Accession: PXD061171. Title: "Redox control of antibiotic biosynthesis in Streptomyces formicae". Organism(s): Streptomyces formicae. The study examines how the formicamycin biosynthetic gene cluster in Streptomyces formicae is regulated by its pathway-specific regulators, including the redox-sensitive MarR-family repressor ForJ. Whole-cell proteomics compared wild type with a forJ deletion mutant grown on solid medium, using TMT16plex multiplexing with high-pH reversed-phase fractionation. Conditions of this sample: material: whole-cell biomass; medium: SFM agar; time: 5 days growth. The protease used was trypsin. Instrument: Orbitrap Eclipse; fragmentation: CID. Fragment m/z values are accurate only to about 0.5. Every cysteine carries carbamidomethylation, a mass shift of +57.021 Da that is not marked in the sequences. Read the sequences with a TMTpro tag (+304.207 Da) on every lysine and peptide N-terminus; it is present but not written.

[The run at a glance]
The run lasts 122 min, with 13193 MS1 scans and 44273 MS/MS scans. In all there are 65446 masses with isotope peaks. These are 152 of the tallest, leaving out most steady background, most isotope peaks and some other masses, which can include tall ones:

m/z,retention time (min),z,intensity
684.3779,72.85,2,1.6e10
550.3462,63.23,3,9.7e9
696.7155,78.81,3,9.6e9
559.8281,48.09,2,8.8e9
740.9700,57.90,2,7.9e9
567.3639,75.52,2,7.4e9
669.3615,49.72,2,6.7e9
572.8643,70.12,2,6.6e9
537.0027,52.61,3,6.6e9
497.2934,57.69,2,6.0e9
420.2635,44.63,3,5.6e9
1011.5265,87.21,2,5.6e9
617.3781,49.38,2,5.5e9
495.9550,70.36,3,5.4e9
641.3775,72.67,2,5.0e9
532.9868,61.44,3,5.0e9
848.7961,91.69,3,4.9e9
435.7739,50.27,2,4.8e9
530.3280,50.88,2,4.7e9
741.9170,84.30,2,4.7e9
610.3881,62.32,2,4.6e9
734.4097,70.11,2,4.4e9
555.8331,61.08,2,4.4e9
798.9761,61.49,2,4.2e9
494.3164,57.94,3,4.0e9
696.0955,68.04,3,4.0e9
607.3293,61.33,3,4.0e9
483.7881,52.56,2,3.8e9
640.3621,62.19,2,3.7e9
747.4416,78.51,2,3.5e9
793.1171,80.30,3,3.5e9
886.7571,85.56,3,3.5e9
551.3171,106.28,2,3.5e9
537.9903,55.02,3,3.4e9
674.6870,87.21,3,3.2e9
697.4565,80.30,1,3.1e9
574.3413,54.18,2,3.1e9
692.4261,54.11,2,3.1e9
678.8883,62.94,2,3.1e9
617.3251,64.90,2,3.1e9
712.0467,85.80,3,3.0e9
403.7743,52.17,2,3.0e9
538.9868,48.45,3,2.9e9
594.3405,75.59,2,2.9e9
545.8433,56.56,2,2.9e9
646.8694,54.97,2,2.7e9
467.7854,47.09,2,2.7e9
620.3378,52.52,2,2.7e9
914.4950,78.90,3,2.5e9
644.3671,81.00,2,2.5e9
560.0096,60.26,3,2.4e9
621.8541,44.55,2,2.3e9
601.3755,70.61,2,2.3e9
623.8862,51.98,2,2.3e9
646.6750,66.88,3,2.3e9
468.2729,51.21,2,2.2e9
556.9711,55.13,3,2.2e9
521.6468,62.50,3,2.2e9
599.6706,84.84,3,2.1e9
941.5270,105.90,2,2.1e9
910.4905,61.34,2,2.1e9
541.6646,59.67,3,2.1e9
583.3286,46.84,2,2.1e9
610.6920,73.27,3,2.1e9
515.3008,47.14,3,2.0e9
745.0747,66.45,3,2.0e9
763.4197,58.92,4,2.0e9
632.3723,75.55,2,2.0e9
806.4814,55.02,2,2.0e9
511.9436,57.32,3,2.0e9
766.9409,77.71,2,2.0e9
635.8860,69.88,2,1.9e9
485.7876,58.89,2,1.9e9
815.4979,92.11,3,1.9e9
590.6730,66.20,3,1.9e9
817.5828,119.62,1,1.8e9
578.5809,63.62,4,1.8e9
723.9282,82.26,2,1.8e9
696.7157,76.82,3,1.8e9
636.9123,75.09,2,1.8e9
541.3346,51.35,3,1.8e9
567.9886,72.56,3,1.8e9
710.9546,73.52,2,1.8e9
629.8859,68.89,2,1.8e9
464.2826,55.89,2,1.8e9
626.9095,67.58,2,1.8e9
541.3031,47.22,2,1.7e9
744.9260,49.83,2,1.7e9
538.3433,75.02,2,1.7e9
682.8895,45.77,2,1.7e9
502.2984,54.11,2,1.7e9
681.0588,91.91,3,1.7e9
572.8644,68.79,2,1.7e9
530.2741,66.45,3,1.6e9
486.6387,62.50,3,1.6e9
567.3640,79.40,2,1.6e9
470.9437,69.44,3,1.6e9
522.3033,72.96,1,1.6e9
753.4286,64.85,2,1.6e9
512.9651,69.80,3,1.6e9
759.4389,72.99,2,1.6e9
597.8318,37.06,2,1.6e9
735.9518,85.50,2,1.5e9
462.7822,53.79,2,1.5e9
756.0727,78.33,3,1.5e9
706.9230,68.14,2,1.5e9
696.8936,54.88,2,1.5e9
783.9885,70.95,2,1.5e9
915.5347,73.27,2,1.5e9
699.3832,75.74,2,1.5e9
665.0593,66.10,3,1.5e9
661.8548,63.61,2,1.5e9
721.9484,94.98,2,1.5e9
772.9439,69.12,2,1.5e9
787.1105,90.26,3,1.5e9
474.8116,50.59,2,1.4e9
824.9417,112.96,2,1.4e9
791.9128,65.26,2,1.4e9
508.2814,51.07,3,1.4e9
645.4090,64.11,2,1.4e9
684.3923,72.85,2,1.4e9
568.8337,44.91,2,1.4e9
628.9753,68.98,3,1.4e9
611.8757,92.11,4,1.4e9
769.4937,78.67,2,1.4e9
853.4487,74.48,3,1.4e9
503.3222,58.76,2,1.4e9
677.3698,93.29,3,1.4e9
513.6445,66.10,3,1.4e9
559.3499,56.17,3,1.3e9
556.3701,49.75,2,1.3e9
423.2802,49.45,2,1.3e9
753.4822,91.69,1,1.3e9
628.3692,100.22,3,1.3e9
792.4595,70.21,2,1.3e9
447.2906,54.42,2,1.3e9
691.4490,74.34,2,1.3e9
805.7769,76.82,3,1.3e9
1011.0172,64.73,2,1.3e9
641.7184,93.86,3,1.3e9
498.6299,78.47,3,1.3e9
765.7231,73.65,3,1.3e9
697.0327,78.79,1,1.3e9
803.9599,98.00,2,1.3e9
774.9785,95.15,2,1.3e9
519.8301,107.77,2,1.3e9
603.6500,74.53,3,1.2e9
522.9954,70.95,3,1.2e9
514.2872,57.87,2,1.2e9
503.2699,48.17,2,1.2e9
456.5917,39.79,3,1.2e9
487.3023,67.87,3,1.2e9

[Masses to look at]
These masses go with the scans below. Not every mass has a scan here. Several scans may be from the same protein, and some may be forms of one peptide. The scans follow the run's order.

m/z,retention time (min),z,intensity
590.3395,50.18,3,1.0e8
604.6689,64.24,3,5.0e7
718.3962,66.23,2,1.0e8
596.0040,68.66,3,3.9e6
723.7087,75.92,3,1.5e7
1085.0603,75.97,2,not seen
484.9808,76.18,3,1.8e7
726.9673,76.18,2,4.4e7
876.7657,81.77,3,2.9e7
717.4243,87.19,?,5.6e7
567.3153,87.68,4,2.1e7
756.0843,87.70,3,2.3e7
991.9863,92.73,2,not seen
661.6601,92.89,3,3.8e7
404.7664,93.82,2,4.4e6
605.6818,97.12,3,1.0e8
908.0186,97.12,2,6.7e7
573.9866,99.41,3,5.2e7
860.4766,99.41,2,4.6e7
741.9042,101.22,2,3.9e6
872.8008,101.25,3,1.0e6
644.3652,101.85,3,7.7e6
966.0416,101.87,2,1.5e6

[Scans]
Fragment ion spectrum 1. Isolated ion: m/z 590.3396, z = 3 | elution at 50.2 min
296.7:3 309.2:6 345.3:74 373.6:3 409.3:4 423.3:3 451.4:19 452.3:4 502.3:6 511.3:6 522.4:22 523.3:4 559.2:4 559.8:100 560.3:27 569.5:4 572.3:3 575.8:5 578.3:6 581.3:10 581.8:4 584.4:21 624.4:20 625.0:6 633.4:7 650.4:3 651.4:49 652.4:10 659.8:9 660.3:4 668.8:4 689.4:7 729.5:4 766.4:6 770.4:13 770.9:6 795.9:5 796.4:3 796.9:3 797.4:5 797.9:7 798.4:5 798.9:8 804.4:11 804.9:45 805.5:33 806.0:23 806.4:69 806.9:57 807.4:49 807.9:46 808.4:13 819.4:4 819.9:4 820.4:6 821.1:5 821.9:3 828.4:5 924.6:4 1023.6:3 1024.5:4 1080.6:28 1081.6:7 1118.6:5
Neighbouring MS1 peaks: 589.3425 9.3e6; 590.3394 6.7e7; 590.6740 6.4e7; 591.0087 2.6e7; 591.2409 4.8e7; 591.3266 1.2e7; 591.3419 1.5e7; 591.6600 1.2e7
Plausible peptides:
* RLDGVGTDEAK (confidence 99%)
Source protein: Transaldolase (tal, A0A291Q5R4)
Annotated peaks:
559.8: b(8)^2
345.3: b(3)^2
651.4: y(3)
1080.6: y(8)
522.4: y(2)
584.4: precursor-18^3
624.4: b(9)^2
451.4: y(1)
652.4: y(3) iso1
659.8: b(10)^2
1081.6: y(8) iso1
633.4: y(3)-18
689.4: b(3)
766.4: y(4)
502.3: b(7)^2
1118.6: b(8)
924.6: y(6)
523.3: y(2) iso1
729.5: b(4)-17
452.3: y(1) iso1
1023.6: y(7)
423.3: b(5)^2

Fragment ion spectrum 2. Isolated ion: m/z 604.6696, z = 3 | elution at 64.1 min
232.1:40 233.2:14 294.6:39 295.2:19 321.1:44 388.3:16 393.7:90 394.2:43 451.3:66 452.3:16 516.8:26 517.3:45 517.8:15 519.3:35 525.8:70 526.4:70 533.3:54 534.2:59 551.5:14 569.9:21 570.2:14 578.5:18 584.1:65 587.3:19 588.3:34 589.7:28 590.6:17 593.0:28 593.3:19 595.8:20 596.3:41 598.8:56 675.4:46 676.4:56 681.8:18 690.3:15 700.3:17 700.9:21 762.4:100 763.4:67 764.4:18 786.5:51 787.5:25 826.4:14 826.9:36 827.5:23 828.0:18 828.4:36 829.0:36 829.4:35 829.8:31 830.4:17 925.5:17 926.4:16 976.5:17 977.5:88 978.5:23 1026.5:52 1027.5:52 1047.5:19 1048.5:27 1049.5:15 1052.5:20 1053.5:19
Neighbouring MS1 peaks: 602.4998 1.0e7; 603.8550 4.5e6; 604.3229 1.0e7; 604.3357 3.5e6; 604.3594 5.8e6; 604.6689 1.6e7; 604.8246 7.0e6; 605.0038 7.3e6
Plausible peptides:
* WGVDYTPTHK (confidence 99%)
Source protein: Regulatory protein (KY5_5875c, A0A291QHH1)
Annotated peaks:
762.4: b(4)
525.8: y(6)^2
451.3: y(1)
598.8: precursor-18^3
1026.5: b(6)
786.5: y(4)
588.3: y(2)
787.5: y(4) iso1
681.8: b(9)^2
925.5: b(5)
452.3: y(1) iso1

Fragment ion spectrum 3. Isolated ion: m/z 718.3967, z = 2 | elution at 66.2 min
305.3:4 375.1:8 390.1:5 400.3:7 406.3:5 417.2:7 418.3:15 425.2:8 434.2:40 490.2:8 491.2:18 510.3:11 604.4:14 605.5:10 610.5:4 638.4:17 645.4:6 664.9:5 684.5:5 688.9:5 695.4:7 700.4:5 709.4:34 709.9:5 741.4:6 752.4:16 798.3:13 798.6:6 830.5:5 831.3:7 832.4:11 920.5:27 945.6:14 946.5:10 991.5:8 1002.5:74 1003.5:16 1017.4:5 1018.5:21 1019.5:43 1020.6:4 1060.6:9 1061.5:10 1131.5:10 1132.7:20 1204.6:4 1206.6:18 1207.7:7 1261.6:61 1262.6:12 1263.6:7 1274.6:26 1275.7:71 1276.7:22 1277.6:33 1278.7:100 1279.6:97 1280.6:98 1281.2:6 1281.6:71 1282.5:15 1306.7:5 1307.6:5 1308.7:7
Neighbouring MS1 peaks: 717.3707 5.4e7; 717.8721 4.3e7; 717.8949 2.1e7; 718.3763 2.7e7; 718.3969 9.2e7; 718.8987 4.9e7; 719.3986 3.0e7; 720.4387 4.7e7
Plausible peptides:
* EGFGGPAVLER (confidence 99%)
Source protein: Regulatory protein (KY5_5875c, A0A291QHH1)
Annotated peaks:
1002.5: y(10)
1261.6: b(10)
1019.5: b(8)
434.2: b(1)
709.4: precursor-18^2
920.5: b(7)
1132.7: b(9)
491.2: b(2)
638.4: b(3)
752.4: b(5)
1003.5: y(10) iso1
945.6: y(9)
798.3: y(8)
1262.6: b(10) iso1
946.5: y(9) iso1
991.5: a(8)
831.3: b(6)-18
417.2: y(3)
695.4: b(4)
741.4: y(7)
684.5: y(6)
406.3: a(1)
1020.6: b(8) iso1
610.5: a(3)

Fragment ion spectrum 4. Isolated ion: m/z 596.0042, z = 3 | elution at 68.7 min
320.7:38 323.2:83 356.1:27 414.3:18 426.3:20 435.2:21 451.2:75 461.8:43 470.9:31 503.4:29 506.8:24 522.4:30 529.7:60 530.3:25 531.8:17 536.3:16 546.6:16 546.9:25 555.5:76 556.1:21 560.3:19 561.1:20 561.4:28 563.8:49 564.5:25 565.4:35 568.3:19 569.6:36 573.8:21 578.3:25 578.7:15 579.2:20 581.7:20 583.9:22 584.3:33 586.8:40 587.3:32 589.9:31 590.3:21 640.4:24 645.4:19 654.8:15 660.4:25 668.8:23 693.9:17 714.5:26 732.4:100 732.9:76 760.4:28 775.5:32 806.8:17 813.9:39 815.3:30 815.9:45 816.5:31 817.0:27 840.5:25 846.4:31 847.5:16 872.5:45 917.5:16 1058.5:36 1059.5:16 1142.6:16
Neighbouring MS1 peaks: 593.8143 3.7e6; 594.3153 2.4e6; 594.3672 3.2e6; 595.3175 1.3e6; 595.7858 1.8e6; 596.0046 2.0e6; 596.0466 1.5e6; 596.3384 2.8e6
Plausible peptides:
* VVHAGTAADVLCLR (confidence 99%)
Source protein: Regulatory protein (KY5_5875c, A0A291QHH1)
Annotated peaks:
563.8: b(9)^2
461.8: y(13)^3 or b(7)-18^2
320.7: b(3)^2
775.5: y(6)
470.9: b(7)^2
846.4: y(7)
503.4: b(2)
561.4: y(4)
660.4: y(5)
640.4: b(3)
506.8: b(8)^2
573.8: y(11)^2
590.3: precursor-18^3
435.2: b(6)^2
806.8: b(13)^2
917.5: y(8)
847.5: y(7) iso1

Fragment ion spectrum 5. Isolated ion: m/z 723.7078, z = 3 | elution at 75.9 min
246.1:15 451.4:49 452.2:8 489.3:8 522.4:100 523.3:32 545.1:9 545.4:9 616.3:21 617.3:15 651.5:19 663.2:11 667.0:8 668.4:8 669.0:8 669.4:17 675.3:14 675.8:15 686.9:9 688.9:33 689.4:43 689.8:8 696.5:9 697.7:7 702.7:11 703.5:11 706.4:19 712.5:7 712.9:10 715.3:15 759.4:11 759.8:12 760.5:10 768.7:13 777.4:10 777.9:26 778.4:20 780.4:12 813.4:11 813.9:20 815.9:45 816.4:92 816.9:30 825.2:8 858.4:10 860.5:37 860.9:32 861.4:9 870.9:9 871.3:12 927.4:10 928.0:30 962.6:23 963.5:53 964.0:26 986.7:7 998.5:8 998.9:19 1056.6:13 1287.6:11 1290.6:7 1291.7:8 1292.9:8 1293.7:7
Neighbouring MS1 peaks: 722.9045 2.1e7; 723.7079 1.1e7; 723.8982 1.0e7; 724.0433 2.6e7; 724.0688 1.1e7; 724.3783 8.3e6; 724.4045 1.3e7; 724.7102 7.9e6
Plausible peptides:
* AISSGDGYEQQLADLAAR (confidence 90%)
Source protein: Transaldolase (tal, A0A291Q5R4)
Annotated peaks:
777.9: b(12)^2
962.6: b(16)^2
616.3: y(6)
246.1: y(2)
663.2: b(4)
813.4: b(13)^2
927.4: b(15)^2
545.4: y(5)
489.3: b(2)
998.5: b(17)^2

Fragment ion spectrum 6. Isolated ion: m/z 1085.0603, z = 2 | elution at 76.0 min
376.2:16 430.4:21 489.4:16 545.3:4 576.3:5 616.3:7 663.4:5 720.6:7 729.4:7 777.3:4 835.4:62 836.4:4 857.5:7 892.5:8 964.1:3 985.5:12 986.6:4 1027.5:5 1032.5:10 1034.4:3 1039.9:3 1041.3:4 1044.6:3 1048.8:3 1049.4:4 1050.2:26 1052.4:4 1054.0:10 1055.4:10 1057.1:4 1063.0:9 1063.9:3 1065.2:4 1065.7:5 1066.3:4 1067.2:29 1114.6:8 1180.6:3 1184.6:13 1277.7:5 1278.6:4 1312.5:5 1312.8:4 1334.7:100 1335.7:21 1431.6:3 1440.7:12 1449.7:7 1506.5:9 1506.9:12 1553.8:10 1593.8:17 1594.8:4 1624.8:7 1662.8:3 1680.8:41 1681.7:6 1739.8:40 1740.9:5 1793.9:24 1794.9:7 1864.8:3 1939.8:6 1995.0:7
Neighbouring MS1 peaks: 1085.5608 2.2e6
Same neutral mass as scan 5, in a different charge state and at about the same time. The peaks in common include that scan's b(2), b(4), y(5) and y(6).
Plausible peptides:
* AISSGDGYEQQLADLAAR (confidence 99%)
Source protein: Transaldolase (tal, A0A291Q5R4)
Annotated peaks:
1334.7: y(12)
835.4: b(6)
1680.8: y(16)
1739.8: b(14)
1793.9: y(17)
1335.7: y(12) iso1
430.4: y(4)
1593.8: y(15)
489.4: b(2)
376.2: b(1)
1184.6: b(9)
985.5: y(9)
1440.7: b(11)
1506.9: y(14)
1055.4: b(8)
1553.8: b(12)
892.5: b(7)
1114.6: y(10)
729.4: y(7)
1449.7: y(13)
1624.8: b(13)
616.3: y(6)
1794.9: y(17) iso1
720.6: b(5)
857.5: y(8)
1995.0: b(17)
1681.7: y(16) iso1
1740.9: b(14) iso1
576.3: b(3)
1027.5: a(8)
663.4: b(4)
1277.7: y(11)
836.4: b(6) iso1
1312.8: b(10)
986.6: y(9) iso1
545.3: y(5)
1278.6: y(11) iso1
1594.8: y(15) iso1
1431.6: y(13)-18
1662.8: y(16)-18

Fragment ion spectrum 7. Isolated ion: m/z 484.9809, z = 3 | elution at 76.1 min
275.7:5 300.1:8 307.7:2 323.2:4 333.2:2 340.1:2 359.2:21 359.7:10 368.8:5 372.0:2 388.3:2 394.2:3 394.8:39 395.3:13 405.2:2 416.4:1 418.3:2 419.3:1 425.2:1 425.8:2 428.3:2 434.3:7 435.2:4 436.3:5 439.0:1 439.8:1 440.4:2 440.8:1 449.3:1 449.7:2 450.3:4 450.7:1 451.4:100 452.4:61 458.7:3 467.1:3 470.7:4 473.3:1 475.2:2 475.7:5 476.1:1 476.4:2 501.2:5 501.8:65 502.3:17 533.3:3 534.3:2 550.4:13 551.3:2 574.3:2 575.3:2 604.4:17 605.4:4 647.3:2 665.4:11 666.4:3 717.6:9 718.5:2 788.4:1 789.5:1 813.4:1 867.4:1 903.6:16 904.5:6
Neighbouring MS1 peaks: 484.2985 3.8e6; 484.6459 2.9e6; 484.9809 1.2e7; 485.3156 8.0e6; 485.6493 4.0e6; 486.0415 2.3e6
Plausible peptides:
* SLVLADVK (confidence 99%)
Source protein: Monooxygenase, FAD-binding (KY5_2785c, A0A291Q8K5)
Annotated peaks:
451.4: y(1)
501.8: b(7)^2
394.8: b(5)^2
359.2: b(4)^2
604.4: b(3)
903.6: b(6)
550.4: y(2)
665.4: y(3)
717.6: b(4)
434.3: y(1)-17
904.5: b(6) iso1
368.8: y(4)^2
275.7: y(2)^2
605.4: b(3) iso1
533.3: y(2)-17
666.4: y(3) iso1
551.3: y(2) iso1
333.2: y(3)^2

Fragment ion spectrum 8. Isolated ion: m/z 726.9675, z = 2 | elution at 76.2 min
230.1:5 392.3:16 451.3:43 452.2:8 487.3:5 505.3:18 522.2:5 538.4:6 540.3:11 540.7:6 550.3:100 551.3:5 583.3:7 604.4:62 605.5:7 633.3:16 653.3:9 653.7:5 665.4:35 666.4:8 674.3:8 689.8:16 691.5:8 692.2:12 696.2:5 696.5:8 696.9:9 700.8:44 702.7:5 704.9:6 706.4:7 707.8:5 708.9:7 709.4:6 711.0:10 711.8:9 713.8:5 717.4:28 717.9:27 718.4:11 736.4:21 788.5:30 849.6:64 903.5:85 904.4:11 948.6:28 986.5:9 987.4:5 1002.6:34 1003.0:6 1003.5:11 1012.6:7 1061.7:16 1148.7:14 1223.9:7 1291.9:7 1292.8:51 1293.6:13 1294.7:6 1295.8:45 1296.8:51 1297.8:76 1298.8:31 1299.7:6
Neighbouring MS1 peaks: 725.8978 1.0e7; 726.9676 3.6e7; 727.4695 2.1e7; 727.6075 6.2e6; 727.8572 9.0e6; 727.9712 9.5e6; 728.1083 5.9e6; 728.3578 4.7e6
Same neutral mass as scan 7, at another charge and at about the same time. Recurring here: that scan's b(3), b(4), b(6), y(1), y(2) and y(3).
Plausible peptides:
* SLVLADVK (confidence 99%)
Source protein: Monooxygenase, FAD-binding (KY5_2785c, A0A291Q8K5)
Annotated peaks:
550.3: y(2)
903.5: b(6)
849.6: y(5)
604.4: b(3)
451.3: y(1)
665.4: y(3)
1002.6: b(7)
788.5: b(5)
717.4: b(4)
948.6: y(6)
717.9: precursor-18^2
736.4: y(4)
505.3: b(2)
1061.7: y(7)
392.3: b(1)
904.4: b(6) iso1
452.2: y(1) iso1
666.4: y(3) iso1
605.5: b(3) iso1
487.3: b(2)-18
551.3: y(2) iso1

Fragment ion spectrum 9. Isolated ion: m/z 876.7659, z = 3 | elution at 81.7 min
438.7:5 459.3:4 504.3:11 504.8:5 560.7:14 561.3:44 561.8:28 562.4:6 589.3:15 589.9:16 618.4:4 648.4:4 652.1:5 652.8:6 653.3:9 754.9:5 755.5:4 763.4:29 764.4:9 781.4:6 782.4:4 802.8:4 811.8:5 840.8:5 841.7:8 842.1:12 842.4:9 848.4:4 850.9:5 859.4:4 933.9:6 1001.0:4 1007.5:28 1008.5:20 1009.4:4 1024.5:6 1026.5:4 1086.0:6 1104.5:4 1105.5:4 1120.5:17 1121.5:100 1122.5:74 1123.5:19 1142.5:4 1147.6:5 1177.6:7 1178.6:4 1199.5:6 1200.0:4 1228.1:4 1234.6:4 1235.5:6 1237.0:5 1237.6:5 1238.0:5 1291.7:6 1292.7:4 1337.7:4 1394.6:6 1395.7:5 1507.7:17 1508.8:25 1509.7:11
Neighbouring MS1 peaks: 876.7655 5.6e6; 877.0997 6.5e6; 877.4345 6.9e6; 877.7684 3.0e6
Plausible peptides:
* DIDDLMLGCGLPGGEQGHNLGR (confidence 99%)
Source protein: 3-ketoacyl-CoA thiolase, Acetyl-CoA acetyltransferase (KY5_3277, A0A291Q9Z2)
Annotated peaks:
1121.5: y(11)
1122.5: y(11) iso1
561.3: y(11)^2
763.4: b(4)
1007.5: b(6)
1508.8: y(15)
1008.5: b(6) iso1
1120.5: b(7)
1507.7: b(11)
589.3: b(8)^2
1509.7: y(15) iso1
764.4: b(4) iso1
653.3: y(6)
1177.6: b(8)
781.4: y(7)
1024.5: y(10)
1394.6: b(10)
1291.7: y(13)
1395.7: b(10) iso1
850.9: b(14)-18^2
648.4: b(3)
459.3: y(4)
1234.6: y(12)
782.4: y(7) iso1
1292.7: y(13) iso1
1142.5: b(19)^2
1178.6: b(8) iso1
848.4: a(5)
1337.7: b(9)

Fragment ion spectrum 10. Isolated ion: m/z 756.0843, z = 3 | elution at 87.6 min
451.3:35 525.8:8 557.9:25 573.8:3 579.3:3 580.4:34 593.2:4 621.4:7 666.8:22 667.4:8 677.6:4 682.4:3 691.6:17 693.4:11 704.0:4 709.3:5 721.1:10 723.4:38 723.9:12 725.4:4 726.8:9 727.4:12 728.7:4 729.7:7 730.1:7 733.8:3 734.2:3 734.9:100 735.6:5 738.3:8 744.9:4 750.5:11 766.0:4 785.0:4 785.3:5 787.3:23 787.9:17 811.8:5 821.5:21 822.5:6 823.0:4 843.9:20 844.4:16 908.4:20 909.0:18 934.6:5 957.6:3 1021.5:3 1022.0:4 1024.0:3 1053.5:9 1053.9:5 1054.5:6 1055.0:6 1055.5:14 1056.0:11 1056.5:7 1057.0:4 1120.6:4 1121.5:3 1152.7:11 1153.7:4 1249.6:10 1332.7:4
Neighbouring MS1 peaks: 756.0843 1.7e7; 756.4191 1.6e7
Plausible peptides:
* YREVM[Oxidation]DAFLAGLEK (confidence 99%)
Source protein: Transaldolase (tal, A0A291Q5R4)
Annotated peaks:
723.4: b(9)^2
451.3: y(1)
580.4: y(2)
557.9: b(6)^2
787.3: b(11)^2
666.8: b(8)^2
821.5: y(5)
843.9: b(12)^2
908.4: b(13)^2
1152.7: y(8)
750.5: y(4)
693.4: y(3)
822.5: y(5) iso1
934.6: y(6)
1153.7: y(8) iso1
725.4: a(3)
1332.7: b(8)

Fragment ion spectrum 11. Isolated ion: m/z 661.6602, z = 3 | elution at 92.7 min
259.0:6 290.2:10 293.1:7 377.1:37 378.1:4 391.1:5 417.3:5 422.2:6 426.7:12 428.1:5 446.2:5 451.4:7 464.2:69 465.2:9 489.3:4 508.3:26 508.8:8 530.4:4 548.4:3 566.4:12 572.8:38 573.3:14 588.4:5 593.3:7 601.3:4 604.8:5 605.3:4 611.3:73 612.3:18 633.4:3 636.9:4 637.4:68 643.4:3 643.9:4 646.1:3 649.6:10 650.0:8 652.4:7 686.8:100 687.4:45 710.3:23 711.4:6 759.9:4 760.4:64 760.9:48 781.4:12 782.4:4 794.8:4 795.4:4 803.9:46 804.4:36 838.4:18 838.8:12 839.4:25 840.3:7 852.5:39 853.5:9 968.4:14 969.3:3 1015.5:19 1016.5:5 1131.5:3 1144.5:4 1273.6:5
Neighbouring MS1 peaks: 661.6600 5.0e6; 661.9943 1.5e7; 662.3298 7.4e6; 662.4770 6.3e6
Plausible peptides:
* LAYEAYEEVFSSDR (confidence 99%)
Source protein: Transaldolase (tal, A0A291Q5R4)
Annotated peaks:
686.8: b(9)^2
611.3: y(5)
464.2: y(4)
637.4: b(8)^2
760.4: b(10)^2
803.9: b(11)^2
852.5: b(5)
572.8: b(7)^2
377.1: y(3)
508.3: b(6)^2
839.4: y(7)
710.3: y(6)
1015.5: b(6)
612.3: y(5) iso1
838.4: b(12)-18^2
968.4: y(8)
426.7: b(5)^2
781.4: b(4)
566.4: y(9)^2
290.2: y(2)
853.5: b(5) iso1
465.2: y(4) iso1
840.3: y(7) iso1
652.4: b(3)
711.4: y(6) iso1
1016.5: b(6) iso1
446.2: y(4)-18
1273.6: b(8)
489.3: b(2)
378.1: y(3) iso1
1144.5: b(7)
794.8: b(11)-18^2
782.4: b(4) iso1
969.3: y(8) iso1
1131.5: y(9)

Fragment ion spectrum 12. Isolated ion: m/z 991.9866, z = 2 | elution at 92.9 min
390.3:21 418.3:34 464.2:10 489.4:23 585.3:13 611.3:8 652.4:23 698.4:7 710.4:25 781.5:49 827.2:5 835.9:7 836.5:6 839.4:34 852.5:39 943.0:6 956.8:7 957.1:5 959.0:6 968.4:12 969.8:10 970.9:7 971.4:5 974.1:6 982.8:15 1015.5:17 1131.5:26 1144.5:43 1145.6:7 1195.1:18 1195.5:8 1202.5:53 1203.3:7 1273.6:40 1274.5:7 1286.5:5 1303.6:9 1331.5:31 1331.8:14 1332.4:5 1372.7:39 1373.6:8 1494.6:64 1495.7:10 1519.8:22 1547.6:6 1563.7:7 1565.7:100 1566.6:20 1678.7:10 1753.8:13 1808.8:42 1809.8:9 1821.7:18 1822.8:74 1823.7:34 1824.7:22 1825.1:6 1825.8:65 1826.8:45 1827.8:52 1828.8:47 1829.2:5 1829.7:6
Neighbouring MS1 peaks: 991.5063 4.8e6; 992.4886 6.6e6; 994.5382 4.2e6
Same neutral mass as scan 11, at another charge and at about the same time. Shared peaks include scan 11's b(7), b(8), y(4), y(5), y(6), y(7), y(8) and y(9).
Plausible peptides:
* LAYEAYEEVFSSDR (confidence 99%)
Source protein: Transaldolase (tal, A0A291Q5R4)
Annotated peaks:
1565.7: y(13)
1494.6: y(12)
1202.5: y(10)
781.5: b(4)
1144.5: b(7)
1808.8: b(13)
1273.6: b(8)
852.5: b(5)
1372.7: b(9)
418.3: b(1)
839.4: y(7)
1331.5: y(11)
1131.5: y(9)
710.4: y(6)
652.4: b(3)
489.4: b(2)
1519.8: b(10)
390.3: a(1)
1566.6: y(13) iso1
1015.5: b(6)
982.8: precursor-18^2
968.4: y(8)
464.2: y(4)
1495.7: y(12) iso1
1809.8: b(13) iso1
611.3: y(5)
1373.6: b(9) iso1
1145.6: b(7) iso1
1274.5: b(8) iso1
1547.6: y(13)-18

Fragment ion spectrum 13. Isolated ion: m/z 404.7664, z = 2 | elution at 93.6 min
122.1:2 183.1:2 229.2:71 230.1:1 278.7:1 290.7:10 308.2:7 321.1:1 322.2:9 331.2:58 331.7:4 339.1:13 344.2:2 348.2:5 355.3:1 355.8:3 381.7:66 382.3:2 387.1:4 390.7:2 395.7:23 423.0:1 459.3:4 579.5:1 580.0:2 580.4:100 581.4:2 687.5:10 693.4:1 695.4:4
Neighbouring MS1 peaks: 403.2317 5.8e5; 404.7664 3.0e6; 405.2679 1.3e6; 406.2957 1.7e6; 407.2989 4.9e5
Plausible peptides: no peptide assigned

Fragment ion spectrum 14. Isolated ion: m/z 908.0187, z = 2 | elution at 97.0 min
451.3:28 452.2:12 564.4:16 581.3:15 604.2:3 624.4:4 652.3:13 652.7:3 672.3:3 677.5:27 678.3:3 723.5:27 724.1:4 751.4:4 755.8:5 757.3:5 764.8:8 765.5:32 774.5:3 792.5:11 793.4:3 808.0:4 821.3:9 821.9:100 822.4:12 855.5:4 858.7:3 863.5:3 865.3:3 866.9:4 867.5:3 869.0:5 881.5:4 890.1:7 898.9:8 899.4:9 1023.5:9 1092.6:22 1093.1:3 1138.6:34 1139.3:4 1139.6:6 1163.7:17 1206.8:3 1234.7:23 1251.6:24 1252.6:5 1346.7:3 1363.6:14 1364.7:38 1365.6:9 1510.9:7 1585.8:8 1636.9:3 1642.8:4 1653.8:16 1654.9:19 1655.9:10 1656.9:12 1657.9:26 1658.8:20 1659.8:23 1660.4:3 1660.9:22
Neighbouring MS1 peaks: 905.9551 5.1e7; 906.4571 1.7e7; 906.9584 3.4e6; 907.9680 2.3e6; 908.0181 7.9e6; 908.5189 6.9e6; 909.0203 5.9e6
Plausible peptides:
* FEAAWNDLLK (confidence 99%)
Source protein: Transaldolase (tal, A0A291Q5R4)
Annotated peaks:
1364.7: b(9)
1138.6: b(7)
451.3: y(1)
677.5: y(3)
723.5: b(4)
1251.6: b(8)
1234.7: y(8)
1092.6: y(6)
1163.7: y(7)
564.4: y(2)
581.3: b(2)
1363.6: y(9)
652.3: b(3)
452.2: b(1)
792.5: y(4)
1365.6: b(9) iso1
1023.5: b(6)
898.9: precursor-18^2
1252.6: b(8) iso1
881.5: a(5)
624.4: a(3)
793.4: y(4) iso1
678.3: y(3) iso1
774.5: y(4)-18

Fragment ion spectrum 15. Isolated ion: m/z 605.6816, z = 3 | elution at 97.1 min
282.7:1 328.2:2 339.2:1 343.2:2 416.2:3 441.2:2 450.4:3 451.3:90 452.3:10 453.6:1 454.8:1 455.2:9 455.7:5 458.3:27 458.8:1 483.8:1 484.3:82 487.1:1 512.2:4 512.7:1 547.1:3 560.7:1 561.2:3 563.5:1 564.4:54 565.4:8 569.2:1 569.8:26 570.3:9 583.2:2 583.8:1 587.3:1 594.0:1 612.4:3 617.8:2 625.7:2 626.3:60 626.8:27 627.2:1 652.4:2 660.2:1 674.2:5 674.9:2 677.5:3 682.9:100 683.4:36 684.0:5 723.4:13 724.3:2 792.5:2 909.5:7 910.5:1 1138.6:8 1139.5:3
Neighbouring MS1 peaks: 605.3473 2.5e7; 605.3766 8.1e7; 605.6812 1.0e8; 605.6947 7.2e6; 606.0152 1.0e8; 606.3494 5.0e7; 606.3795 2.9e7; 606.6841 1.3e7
The same neutral mass as scan 14, in a different charge state and at about the same time. Shared peaks include scan 14's b(3), b(4), b(7), y(1), y(2), y(3) and y(4).
Plausible peptides:
* FEAAWNDLLK (confidence 99%)
Source protein: Transaldolase (tal, A0A291Q5R4)
Annotated peaks:
682.9: b(9)^2 or y(9)^2
451.3: y(1)
626.3: b(8)^2
564.4: y(2)
569.8: b(7)^2
723.4: b(4)
455.2: b(5)^2
1138.6: b(7)
565.4: y(2) iso1
909.5: b(5)
512.2: b(6)^2
677.5: y(3)
1139.5: b(7) iso1
547.1: y(6)^2
792.5: y(4)
652.4: b(3)
724.3: b(4) iso1
910.5: b(5) iso1

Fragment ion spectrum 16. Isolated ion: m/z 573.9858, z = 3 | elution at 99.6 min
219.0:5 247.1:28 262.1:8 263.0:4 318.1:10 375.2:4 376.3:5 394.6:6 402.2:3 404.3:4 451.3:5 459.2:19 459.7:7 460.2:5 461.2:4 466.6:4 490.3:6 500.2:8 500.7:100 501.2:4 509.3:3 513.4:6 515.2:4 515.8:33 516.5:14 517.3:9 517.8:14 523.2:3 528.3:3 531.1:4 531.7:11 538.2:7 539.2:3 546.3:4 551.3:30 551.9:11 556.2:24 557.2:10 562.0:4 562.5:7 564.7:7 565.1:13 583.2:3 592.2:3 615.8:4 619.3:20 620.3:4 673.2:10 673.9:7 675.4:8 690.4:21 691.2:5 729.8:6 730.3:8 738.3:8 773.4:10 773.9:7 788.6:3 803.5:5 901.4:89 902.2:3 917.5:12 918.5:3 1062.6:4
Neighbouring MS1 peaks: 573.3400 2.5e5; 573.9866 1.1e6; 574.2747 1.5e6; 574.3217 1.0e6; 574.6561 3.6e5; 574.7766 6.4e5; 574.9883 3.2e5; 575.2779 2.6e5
Plausible peptides:
* QEILELAEDLSR (confidence 90%)
Source protein: Regulatory protein (KY5_5875c, A0A291QHH1)
Annotated peaks:
515.8: b(6)^2
551.3: b(7)^2
690.4: y(6)
619.3: y(5)
459.2: b(5)^2
917.5: b(5)
773.4: b(11)^2
673.2: b(9)^2 or y(6)-17
262.1: y(2)
675.4: b(3)
490.3: y(4)
691.2: y(6) iso1
803.5: y(7)
615.8: b(8)^2
375.2: y(3)
620.3: y(5) iso1
523.2: y(9)^2
788.6: b(4)
402.2: y(7)^2
918.5: b(5) iso1

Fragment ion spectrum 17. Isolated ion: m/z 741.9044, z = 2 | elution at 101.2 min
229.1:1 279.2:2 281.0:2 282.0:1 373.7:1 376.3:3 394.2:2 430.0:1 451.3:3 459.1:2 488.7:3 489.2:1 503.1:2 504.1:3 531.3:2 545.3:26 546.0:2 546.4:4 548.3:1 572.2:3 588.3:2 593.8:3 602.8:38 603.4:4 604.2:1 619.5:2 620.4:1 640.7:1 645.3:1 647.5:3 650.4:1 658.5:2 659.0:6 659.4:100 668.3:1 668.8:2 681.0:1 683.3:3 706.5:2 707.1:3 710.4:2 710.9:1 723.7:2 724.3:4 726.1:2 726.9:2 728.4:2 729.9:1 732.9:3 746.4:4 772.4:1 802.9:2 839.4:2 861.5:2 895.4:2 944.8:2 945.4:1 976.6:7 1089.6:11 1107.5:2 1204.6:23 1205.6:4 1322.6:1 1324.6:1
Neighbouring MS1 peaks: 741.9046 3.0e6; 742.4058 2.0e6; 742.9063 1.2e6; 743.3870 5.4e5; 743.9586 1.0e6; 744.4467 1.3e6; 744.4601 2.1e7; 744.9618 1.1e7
Plausible peptides:
* AGLTVDDIDLF (confidence 99%)
Source protein: 3-ketoacyl-CoA thiolase, Acetyl-CoA acetyltransferase (KY5_3277, A0A291Q9Z2)
Annotated peaks:
545.3: y(10)-18^2 or b(8)^2
1204.6: b(9)
1089.6: b(8)
976.6: b(7)
546.4: b(3)
746.4: b(5)
1205.6: b(9) iso1
647.5: b(4)
732.9: precursor-18^2
376.3: b(1)
619.5: a(4)
861.5: b(6)
279.2: y(2)

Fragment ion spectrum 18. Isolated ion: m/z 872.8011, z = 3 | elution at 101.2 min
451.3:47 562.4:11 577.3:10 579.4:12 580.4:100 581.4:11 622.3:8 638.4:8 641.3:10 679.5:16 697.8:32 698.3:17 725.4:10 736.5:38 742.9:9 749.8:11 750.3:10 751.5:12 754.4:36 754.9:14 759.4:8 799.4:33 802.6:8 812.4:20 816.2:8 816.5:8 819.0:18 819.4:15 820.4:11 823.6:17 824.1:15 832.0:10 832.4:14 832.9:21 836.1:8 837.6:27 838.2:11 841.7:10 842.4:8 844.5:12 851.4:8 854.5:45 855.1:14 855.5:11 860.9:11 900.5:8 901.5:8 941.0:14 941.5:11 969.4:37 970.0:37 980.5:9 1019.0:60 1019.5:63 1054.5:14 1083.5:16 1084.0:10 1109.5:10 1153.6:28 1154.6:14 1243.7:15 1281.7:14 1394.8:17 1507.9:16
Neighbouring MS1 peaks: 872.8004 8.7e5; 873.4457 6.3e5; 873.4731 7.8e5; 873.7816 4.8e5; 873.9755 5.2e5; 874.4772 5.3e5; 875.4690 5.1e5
Plausible peptides:
* GISYDDVVQLLEDEGVEK (confidence 99%)
Source protein: Transaldolase (tal, A0A291Q5R4)
Annotated peaks:
580.4: y(2)
1019.5: b(16)^2
451.3: y(1)
736.5: y(4)
970.0: b(15)^2
754.4: b(11)^2
697.8: b(10)^2
1153.6: b(8)
812.4: a(5)
819.0: b(12)^2
1394.8: b(10)
679.5: y(3)
1083.5: b(17)^2
1507.9: b(11)
1154.6: b(8) iso1
1054.5: b(7)
941.0: b(14)^2
1281.7: b(9)
581.4: y(2) iso1
562.4: b(3)
725.4: b(4)
641.3: b(9)^2
1109.5: y(7)
980.5: y(6)

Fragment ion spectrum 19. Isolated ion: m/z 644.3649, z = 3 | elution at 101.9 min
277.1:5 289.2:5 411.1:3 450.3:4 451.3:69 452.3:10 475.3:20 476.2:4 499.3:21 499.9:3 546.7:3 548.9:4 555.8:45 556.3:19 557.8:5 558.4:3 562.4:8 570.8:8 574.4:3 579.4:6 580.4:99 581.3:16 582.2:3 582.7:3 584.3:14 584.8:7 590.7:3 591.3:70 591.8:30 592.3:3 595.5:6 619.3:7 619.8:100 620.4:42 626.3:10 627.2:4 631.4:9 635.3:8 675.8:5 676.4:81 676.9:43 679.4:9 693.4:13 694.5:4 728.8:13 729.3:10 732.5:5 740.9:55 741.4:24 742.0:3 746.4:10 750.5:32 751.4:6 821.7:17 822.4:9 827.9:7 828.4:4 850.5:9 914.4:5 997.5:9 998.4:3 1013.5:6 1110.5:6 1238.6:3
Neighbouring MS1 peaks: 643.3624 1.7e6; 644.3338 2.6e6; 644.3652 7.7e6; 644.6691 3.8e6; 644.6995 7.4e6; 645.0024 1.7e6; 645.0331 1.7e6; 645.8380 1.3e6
Relative to scan 10, the neutral mass is about 335.16 Da lighter. Shared peaks include scan 10's y(1), y(2), y(3) and y(4). Moved by the same mass, divided by the ion's charge: that scan's b(8) to 997.5 (b(6) here), b(8)^2 to 499.3 (b(6)^2 here), b(9)^2 to 555.8 (b(7)^2 here), b(11)^2 to 619.8 (b(9)^2 here), b(12)^2 to 676.4 (b(10)^2 here).
Plausible peptides:
* EVMDAFLAGLEK (confidence 99%)
Source protein: Transaldolase (tal, A0A291Q5R4)
Annotated peaks:
619.8: b(9)^2
580.4: y(2)
676.4: b(10)^2
591.3: b(8)^2
451.3: y(1)
740.9: b(11)^2
555.8: b(7)^2
750.5: y(4)
499.3: b(6)^2
581.3: y(2) iso1
693.4: y(3)
452.3: y(1) iso1
822.4: a(5)
997.5: b(6)
850.5: b(5)
562.4: y(2)-18
1110.5: b(7)
694.5: y(3) iso1
998.4: b(6) iso1
1238.6: b(9)

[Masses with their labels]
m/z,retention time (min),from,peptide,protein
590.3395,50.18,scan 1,RLDGVGTDEAK,tal
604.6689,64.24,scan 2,WGVDYTPTHK,Regulatory protein (A0A291QHH1)
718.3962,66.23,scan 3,EGFGGPAVLER,Regulatory protein (A0A291QHH1)
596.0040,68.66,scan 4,VVHAGTAADVLCLR,Regulatory protein (A0A291QHH1)
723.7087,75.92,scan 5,AISSGDGYEQQLADLAAR,tal
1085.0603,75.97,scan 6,AISSGDGYEQQLADLAAR,tal
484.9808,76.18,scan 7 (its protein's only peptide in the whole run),SLVLADVK,"Monooxygenase, FAD-binding (A0A291Q8K5) (rests on one peptide)"
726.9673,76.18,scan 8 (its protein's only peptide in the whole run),SLVLADVK,"Monooxygenase, FAD-binding (A0A291Q8K5) (rests on one peptide)"
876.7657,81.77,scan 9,DIDDLMLGCGLPGGEQGHNLGR,"3-ketoacyl-CoA thiolase, Acetyl-CoA acetyltransferase (A0A291Q9Z2)"
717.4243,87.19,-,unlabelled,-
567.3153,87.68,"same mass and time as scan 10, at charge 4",YREVM[Oxidation]DAFLAGLEK,tal
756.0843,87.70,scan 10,YREVM[Oxidation]DAFLAGLEK,tal
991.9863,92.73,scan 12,LAYEAYEEVFSSDR,tal
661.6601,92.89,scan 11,LAYEAYEEVFSSDR,tal
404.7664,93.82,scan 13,unlabelled,-
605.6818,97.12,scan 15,FEAAWNDLLK,tal
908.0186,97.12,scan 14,FEAAWNDLLK,tal
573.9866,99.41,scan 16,QEILELAEDLSR,Regulatory protein (A0A291QHH1)
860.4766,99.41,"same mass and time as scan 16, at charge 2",QEILELAEDLSR,Regulatory protein (A0A291QHH1)
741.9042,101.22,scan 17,AGLTVDDIDLF,"3-ketoacyl-CoA thiolase, Acetyl-CoA acetyltransferase (A0A291Q9Z2)"
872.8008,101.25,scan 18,GISYDDVVQLLEDEGVEK,tal
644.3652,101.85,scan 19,EVMDAFLAGLEK,tal
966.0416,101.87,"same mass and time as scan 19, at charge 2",EVMDAFLAGLEK,tal

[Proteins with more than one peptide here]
- Scans 1, 5, 6, 10, 11, 12, 14, 15, 18 and 19: 7 peptides of Transaldolase (tal, A0A291Q5R4). These scans cover residues 52-69, 172-185, 214-224, 237-250 and 331-358 of its 372 residues.
- Scans 2, 3, 4 and 16: 4 peptides of Regulatory protein (KY5_5875c, A0A291QHH1). These scans cover residues 52-65, 113-122, 602-613 and 711-721 of its 873 residues.
- Scans 9 and 17: 2 peptides of 3-ketoacyl-CoA thiolase, Acetyl-CoA acetyltransferase (KY5_3277, A0A291Q9Z2). These scans cover residues 49-70 and 315-325 of its 405 residues.